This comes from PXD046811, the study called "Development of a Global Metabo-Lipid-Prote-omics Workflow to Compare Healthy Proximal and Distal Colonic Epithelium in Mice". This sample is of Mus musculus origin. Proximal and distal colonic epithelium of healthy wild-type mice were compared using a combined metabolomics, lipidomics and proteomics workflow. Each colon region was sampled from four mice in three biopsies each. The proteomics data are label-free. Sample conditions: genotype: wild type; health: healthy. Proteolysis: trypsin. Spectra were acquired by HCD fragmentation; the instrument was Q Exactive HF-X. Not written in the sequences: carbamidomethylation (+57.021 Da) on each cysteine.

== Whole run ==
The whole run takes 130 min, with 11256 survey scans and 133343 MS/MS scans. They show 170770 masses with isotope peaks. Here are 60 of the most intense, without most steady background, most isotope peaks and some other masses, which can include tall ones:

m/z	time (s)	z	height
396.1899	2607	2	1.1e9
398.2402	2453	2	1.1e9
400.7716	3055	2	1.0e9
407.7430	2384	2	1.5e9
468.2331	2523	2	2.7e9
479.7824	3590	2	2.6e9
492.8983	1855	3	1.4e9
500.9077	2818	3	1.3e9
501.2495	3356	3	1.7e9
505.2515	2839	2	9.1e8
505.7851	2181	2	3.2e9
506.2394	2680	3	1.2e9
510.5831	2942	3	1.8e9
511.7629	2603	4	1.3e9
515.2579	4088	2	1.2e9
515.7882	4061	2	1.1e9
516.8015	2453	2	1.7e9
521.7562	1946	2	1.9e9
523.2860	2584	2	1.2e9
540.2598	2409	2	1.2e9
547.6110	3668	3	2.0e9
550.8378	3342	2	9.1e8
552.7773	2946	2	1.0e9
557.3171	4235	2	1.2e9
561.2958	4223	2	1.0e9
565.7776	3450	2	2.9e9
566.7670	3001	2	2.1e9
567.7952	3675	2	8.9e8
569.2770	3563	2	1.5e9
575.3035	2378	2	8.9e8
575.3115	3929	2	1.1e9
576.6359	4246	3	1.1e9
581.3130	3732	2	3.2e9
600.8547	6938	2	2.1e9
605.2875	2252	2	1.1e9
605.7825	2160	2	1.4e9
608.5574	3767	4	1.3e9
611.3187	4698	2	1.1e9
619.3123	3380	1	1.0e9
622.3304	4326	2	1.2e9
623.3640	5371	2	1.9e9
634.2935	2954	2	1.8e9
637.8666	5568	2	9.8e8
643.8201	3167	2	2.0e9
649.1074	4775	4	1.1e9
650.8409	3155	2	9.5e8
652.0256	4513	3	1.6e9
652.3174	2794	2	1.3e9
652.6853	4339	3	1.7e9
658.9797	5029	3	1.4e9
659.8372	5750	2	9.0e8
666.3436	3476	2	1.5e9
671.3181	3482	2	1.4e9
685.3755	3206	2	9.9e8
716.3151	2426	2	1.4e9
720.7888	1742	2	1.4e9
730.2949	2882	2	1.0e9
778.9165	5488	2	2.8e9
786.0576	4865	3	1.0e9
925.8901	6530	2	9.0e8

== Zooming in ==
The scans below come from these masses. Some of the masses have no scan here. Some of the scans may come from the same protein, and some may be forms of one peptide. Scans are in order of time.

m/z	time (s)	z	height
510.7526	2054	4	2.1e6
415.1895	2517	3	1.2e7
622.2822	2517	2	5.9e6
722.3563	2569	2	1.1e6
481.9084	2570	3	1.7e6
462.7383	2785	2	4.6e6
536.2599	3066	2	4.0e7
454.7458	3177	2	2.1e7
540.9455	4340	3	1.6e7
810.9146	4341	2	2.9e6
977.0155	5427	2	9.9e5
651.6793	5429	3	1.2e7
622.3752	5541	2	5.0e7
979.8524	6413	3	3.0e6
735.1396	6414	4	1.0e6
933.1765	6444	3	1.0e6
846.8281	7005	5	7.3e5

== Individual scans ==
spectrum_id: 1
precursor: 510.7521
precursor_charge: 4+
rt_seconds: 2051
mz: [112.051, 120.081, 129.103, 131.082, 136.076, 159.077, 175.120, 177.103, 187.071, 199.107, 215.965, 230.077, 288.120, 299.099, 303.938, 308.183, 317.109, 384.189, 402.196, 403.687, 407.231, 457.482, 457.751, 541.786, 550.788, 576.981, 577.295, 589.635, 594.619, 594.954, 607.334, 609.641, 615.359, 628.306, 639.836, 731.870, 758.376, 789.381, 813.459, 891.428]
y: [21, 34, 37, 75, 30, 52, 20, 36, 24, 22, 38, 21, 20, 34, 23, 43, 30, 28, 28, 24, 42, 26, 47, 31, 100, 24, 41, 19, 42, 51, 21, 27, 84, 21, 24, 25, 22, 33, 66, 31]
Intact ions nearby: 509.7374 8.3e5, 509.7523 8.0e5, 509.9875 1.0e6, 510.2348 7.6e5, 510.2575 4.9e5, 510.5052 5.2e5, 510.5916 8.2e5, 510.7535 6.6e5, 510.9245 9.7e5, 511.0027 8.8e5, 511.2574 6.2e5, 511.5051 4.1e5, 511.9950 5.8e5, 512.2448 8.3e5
Peak labels: immonium F at 120.08, y1-H2O at 129.10, a2 at 131.08, immonium Y at 136.08, b2 at 159.08, y15³⁺ at 594.62, y15³⁺+i at 594.95, y5 at 628.31, y12²⁺ at 731.87, y13²⁺ at 789.38, y15²⁺ at 891.43
Hits: {"SAVGFDYQGKTEKHESQK at M+1": "90%"}

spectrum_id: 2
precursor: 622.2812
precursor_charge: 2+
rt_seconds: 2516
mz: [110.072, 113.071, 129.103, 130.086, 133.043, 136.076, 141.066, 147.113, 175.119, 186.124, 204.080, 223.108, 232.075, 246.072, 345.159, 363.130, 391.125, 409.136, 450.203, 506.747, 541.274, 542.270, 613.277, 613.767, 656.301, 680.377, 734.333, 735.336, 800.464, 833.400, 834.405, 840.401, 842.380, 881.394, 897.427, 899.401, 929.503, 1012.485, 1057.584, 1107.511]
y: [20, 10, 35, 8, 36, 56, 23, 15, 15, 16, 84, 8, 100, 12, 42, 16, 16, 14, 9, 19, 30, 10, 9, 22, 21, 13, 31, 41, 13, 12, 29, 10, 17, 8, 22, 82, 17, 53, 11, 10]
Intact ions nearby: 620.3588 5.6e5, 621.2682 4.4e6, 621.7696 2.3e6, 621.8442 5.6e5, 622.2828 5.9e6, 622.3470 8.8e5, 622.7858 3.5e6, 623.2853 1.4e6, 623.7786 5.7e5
Peak labels: immonium H at 110.07, y1-H2O at 129.10, y1-NH3 at 130.09, a1 at 133.04, y1 at 147.11, a2 at 204.08, b2 at 232.08, b3 at 345.16, y7²⁺ at 450.20, y8²⁺ at 506.75, y4 at 541.27, y9²⁺ at 542.27, precursor-H2O²⁺ at 613.28, precursor-NH3²⁺ at 613.77, y5 at 656.30, y6 at 842.38, y7-H2O at 881.39, y7 at 899.40, y8 at 1012.49
Hits: {"CALGWDHQEK": "99%"}

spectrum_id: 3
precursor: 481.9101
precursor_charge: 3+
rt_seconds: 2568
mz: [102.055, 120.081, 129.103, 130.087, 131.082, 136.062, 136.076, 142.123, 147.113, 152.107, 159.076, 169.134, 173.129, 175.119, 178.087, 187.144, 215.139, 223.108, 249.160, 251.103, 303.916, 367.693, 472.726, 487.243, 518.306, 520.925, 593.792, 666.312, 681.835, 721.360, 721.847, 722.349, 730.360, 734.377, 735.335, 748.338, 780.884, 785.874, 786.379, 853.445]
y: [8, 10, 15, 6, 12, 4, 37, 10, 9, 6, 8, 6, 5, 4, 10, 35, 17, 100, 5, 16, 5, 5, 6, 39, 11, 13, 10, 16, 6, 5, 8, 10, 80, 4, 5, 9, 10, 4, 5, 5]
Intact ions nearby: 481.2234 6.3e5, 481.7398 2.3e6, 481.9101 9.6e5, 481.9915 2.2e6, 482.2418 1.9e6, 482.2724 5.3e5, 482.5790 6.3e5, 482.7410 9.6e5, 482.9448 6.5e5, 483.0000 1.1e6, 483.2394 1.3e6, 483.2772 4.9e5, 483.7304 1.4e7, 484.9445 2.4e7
Peak labels: immonium E at 102.06, immonium F at 120.08, y1-H2O at 129.10, y1-NH3 at 130.09, a2 at 131.08, immonium Y at 136.08, y1 at 147.11, b2 at 159.08, y10²⁺ at 593.79, y7 at 853.45
Hits: {"SAVGFEYQGKTEK": "90%"}

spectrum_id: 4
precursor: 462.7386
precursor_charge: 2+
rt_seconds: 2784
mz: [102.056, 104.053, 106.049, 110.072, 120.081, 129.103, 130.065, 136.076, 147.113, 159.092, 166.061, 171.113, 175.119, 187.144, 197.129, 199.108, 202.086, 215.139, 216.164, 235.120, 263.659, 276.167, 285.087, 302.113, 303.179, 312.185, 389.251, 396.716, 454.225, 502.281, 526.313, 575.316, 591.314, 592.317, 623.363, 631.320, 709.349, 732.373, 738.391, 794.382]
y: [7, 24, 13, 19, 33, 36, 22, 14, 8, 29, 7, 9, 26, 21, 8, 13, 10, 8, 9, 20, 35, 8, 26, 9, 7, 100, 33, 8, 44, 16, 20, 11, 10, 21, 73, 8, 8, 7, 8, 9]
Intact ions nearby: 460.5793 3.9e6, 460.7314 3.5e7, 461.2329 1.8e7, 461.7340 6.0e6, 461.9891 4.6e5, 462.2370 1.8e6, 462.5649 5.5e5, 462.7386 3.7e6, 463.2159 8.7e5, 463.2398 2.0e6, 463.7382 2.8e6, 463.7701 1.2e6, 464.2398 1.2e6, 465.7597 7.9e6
Peak labels: immonium H at 110.07, immonium W at 159.09, y1 at 175.12, LT-CO internal at 187.14, LT-H2O internal at 197.13, LT internal at 215.14, PH internal at 235.12, y4²⁺ at 263.66, y2 at 276.17, b2 at 302.11, y5-H2O²⁺ at 303.18, y5²⁺ at 312.19, y3 at 389.25, precursor-NH3²⁺ at 454.23, y4 at 526.31, y5 at 623.36, y6 at 738.39
Hits: {"WDPHLTR": "99%"}

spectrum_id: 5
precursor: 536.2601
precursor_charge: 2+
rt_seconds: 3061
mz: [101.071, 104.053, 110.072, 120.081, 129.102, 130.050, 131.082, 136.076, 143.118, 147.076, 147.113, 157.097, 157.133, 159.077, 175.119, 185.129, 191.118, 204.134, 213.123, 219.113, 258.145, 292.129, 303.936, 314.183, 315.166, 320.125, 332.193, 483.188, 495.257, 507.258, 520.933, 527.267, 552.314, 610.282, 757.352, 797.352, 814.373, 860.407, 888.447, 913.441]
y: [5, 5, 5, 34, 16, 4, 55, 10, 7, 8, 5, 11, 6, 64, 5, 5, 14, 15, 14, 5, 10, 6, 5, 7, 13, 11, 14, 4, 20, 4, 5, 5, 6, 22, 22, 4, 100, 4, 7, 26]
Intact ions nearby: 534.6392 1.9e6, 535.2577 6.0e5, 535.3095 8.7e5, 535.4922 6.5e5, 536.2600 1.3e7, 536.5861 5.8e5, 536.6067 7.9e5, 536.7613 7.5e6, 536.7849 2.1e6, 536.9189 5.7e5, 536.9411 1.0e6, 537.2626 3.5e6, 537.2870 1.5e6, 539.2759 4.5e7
Peak labels: immonium Q at 101.07, immonium F at 120.08, y1-H2O at 129.10, a2 at 131.08, immonium Y at 136.08, y1 at 147.11, VG internal at 157.10, b2 at 159.08, y2 at 204.13, b3 at 258.15, YQ internal at 292.13, y3-H2O at 314.18, b4 at 315.17, GFD internal at 320.13, y3 at 332.19, GFDY internal at 483.19, y4 at 495.26, y5 at 610.28, y6 at 757.35, y7-NH3 at 797.35, y7 at 814.37, y8 at 913.44
Hits: {"SAVGFDYQGK": "99%"}

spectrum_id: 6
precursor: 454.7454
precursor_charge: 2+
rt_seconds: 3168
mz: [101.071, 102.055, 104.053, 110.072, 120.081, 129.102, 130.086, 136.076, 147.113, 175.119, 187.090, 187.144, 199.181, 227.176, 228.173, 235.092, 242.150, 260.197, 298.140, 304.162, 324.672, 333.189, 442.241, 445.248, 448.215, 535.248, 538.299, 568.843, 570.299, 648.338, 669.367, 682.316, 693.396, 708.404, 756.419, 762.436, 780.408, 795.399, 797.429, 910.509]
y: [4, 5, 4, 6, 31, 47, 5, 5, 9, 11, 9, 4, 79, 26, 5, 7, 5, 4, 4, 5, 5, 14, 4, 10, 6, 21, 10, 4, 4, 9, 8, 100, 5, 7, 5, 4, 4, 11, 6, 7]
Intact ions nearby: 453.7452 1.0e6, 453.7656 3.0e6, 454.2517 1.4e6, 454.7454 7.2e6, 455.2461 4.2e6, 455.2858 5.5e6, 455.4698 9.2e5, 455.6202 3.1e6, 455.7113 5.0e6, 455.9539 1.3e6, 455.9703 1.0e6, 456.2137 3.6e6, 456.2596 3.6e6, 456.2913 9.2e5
Peak labels: immonium F at 120.08, y1 at 175.12, a2 at 199.18, b2 at 227.18, y3 at 333.19, y4 at 448.22, y5 at 535.25, y6 at 682.32, y7 at 795.40
Hits: {"IIFSDASR": "99%"}

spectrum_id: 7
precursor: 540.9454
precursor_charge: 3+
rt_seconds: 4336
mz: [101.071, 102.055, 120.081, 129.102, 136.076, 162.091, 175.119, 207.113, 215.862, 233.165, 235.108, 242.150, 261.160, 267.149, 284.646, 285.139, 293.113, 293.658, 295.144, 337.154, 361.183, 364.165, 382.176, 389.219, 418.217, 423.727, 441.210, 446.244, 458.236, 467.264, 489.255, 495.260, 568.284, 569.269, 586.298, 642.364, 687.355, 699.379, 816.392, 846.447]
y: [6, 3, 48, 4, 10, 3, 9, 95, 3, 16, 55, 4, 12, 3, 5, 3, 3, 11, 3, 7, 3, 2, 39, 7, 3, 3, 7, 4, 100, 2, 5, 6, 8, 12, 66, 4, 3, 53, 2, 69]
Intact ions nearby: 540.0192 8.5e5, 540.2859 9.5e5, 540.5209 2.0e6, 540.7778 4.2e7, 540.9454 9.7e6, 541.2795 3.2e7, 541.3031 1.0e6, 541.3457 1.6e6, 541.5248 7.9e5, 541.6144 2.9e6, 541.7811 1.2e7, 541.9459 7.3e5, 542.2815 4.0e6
Peak labels: immonium E at 102.06, immonium Y at 136.08, y1 at 175.12, y5²⁺ at 293.66, y3 at 418.22, b4 at 446.24, y4 at 489.26, y5 at 586.30, b6 at 642.36, y6 at 687.36, y7 at 816.39
Hits: {"SMKVPVYETPAGWR": "99%"}
Looks chimeric with: SFFLQPGER/2 at m/z 540.78, with b2 at 235.11, y3 at 361.18, b3 at 382.18, y4 at 458.24, b4 at 495.26, y6 at 699.38, y7 at 846.45

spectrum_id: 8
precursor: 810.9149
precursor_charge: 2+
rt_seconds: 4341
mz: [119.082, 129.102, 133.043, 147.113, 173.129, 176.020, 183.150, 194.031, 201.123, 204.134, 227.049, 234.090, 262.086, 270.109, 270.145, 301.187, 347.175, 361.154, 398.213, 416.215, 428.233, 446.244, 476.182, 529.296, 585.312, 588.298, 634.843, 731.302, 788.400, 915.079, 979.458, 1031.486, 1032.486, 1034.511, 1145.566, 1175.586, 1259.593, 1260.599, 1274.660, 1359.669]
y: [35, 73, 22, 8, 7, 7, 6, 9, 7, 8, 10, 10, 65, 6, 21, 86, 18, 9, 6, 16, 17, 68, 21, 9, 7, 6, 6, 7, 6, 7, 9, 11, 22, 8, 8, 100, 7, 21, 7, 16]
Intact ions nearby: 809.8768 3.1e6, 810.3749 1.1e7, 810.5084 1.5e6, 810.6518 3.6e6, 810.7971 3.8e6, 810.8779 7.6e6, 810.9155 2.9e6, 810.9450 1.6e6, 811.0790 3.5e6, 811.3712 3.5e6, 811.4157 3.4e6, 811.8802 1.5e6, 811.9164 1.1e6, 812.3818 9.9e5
Peak labels: TPA internal at 270.15, b3 at 347.18, b4-H2O at 428.23, b4 at 446.24, y10²⁺ at 588.30, b7-NH3 at 788.40, y8 at 979.46, y10 at 1175.59, y11 at 1274.66
Hits: {"SMKVPVYETPAGWR": "60%"}
Looks chimeric with: TCVDINECVLDPGK/2 at m/z 810.37, with y1 at 147.11, y2 at 204.13, b2 at 262.09, y3 at 301.19, b3 at 361.15, y4 at 416.22, b4 at 476.18, y5 at 529.30, y9 at 1031.49, y11 at 1259.59

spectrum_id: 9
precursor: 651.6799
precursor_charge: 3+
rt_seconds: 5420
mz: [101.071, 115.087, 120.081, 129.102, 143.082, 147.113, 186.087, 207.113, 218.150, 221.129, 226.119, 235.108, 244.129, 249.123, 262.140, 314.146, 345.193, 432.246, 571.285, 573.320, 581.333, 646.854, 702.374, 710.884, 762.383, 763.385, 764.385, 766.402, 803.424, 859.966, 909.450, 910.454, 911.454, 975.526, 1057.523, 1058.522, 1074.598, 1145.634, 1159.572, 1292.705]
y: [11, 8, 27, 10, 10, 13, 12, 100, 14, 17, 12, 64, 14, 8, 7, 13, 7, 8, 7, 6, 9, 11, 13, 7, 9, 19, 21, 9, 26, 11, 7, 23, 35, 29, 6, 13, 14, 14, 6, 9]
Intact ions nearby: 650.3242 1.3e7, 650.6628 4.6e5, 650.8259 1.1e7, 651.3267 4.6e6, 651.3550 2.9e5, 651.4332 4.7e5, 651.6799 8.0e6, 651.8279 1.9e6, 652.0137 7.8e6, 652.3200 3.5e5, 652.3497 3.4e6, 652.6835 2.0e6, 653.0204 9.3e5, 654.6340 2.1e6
Peak labels: immonium Q at 101.07, immonium F at 120.08, y1-H2O at 129.10, y1 at 147.11, GQ internal at 186.09, a2 at 207.11, y2 at 218.15, b2 at 235.11, GQQ internal at 314.15, y11²⁺ at 573.32, y5 at 581.33, y12²⁺ at 646.85, y13-NH3²⁺ at 702.37, y13²⁺ at 710.88, y14-NH3²⁺ at 766.40, y15²⁺ at 803.42, y16²⁺ at 859.97, y9 at 975.53, y10 at 1074.60, y11 at 1145.63, y12 at 1292.71
Hits: {"SFIGQQFAVGSHIYSIAK": "99%"}
Looks chimeric with: AATFFGCIGIDK/2 at m/z 650.32, with b2 at 143.08, b3 at 244.13, y2 at 262.14, y4 at 432.25, y7 at 762.38, y8 at 909.45

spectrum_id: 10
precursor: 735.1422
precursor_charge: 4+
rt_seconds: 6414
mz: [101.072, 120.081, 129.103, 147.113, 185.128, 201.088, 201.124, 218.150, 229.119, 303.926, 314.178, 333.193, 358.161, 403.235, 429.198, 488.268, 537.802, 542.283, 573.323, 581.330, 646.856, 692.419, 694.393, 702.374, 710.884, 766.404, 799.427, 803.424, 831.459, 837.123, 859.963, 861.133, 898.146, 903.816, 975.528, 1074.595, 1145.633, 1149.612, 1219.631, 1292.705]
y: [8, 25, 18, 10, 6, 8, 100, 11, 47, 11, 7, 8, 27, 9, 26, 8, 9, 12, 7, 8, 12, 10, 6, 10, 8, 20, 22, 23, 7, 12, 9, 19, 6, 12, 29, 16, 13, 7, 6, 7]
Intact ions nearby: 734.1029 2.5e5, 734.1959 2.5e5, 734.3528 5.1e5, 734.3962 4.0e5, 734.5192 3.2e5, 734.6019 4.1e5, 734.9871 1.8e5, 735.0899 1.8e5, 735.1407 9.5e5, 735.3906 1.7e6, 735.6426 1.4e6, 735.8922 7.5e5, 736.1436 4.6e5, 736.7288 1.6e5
Compared with scan 9, the neutral mass is about 984.52 Da heavier. Shared peaks include scan 9's y10, y11, y11²⁺, y12, y12²⁺, y13²⁺, y15²⁺ and y16²⁺. Shifted by that mass: that scan's b2 to 1219.63 (b11 here).
Peak labels: immonium Q at 101.07, immonium F at 120.08, y1-H2O at 129.10, y1 at 147.11, AL internal at 185.13, EA internal at 201.09, a2 at 201.12, y2 at 218.15, b2 at 229.12, b3 at 358.16, b4 at 429.20, y9²⁺ at 488.27, y10²⁺ at 537.80, b5 at 542.28, y11²⁺ at 573.32, y5 at 581.33, y12²⁺ at 646.86, y13-NH3²⁺ at 702.37, y13²⁺ at 710.88, y21³⁺ at 766.40, y22³⁺ at 799.43, y15²⁺ at 803.42, y23³⁺ at 837.12, y16²⁺ at 859.96, y25³⁺ at 903.82, y9 at 975.53, y10 at 1074.60, y11 at 1145.63, b11 at 1219.63, y12 at 1292.71
Hits: {"DLEALVTDKSFIGQQFAVGSHIYSIAK": "99%"}

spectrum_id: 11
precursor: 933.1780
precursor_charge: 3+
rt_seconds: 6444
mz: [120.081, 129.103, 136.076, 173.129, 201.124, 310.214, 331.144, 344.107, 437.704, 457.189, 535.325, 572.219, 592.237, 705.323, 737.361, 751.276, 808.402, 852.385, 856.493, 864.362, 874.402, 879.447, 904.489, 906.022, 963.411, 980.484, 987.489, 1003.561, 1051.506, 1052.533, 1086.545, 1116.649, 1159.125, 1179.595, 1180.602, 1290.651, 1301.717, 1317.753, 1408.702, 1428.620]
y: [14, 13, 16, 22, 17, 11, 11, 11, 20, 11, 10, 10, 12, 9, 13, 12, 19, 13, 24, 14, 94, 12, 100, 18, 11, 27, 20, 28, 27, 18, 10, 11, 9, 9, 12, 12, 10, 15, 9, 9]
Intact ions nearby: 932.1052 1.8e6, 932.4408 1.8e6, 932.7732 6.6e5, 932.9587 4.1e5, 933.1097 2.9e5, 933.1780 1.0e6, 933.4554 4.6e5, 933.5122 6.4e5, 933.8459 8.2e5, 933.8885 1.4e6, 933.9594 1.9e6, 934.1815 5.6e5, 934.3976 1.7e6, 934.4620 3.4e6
Peak labels: PLV internal at 310.21, y8²⁺ at 437.70, b15²⁺ at 856.49, y8 at 874.40, b16²⁺ at 906.02, y9 at 987.49, y10 at 1086.55, b11 at 1317.75
Hits: {"VPWVCPRPLVLPSPLVIPGSNSQER": "60%"}
Looks chimeric with: DVYEDELVPVFETVGR/2 at m/z 933.96, with b6 at 751.28, b7 at 864.36, y8 at 904.49, y9 at 1003.56, y10 at 1116.65

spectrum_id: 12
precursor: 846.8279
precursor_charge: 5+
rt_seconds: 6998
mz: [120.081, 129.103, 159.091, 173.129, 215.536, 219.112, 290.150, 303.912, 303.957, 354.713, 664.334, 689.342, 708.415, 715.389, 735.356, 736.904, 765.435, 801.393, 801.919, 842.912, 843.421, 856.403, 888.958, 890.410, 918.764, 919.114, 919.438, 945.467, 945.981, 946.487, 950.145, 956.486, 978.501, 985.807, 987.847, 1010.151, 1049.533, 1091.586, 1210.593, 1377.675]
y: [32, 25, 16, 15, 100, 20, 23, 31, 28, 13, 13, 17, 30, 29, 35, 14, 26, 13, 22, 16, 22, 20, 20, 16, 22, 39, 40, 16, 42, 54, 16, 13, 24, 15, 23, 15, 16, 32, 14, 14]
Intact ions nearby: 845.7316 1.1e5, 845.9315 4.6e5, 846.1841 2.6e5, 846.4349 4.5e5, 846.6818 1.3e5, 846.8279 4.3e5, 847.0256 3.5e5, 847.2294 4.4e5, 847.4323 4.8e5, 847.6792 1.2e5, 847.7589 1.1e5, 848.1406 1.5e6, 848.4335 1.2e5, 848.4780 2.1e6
Peak labels: immonium F at 120.08, immonium W at 159.09, y6²⁺ at 354.71, b5 at 664.33, y6 at 708.42, y7 at 765.44, precursor-NH3⁵⁺ at 843.42, y21³⁺ at 856.40, y23³⁺ at 919.11, b9 at 978.50, y25³⁺ at 985.81, b10 at 1091.59, y20²⁺ at 1210.59
Hits: {"KYSVWIGGSILASLSTFQQMW[Trp->Kynurenin]ITKQEYDEAGPSIVHR": "30%"}

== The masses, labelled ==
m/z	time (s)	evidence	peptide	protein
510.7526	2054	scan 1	SAVGFDYQGKTEKHESQK at M+1	Cttn
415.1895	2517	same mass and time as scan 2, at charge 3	CALGWDHQEK	Cttn
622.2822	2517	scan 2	CALGWDHQEK	Cttn
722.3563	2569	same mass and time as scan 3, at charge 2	SAVGFEYQGKTEK	Cttn
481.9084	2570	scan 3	SAVGFEYQGKTEK	Cttn
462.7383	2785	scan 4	WDPHLTR	Mogs
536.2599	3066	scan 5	SAVGFDYQGK	Cttn
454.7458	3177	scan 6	IIFSDASR	Pgm5
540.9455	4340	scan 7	SMKVPVYETPAGWR	Pgm5
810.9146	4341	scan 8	SMKVPVYETPAGWR (uncertain)	Pgm5, if the peptide is right
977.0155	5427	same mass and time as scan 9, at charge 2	SFIGQQFAVGSHIYSIAK	Pgm5
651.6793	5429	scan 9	SFIGQQFAVGSHIYSIAK	Pgm5
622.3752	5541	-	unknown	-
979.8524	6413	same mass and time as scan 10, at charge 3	DLEALVTDKSFIGQQFAVGSHIYSIAK	Pgm5
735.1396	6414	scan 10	DLEALVTDKSFIGQQFAVGSHIYSIAK	Pgm5
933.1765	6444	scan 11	VPWVCPRPLVLPSPLVIPGSNSQER (uncertain)	Ppp1r10, if the peptide is right
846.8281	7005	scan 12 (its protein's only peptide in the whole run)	KYSVWIGGSILASLSTFQQMW[Trp->Kynurenin]ITKQEYDEAGPSIVHR (only a guess)	Acta1, if the peptide is right (rests on one peptide)

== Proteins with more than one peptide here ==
- Scans 1, 2, 3 and 5: 4 peptides of Src substrate cortactin (Cttn, Q60598). These scans cover residues 135-147, 172-189 and 246-255 of its 546 residues.
- Scans 6, 7, 9 and 10: 4 peptides of Phosphoglucomutase-like protein 5 (Pgm5, Q8BZF8). These scans cover residues 352-365, 449-475 and 497-504 of its 567 residues. Scan 8 may belong here too.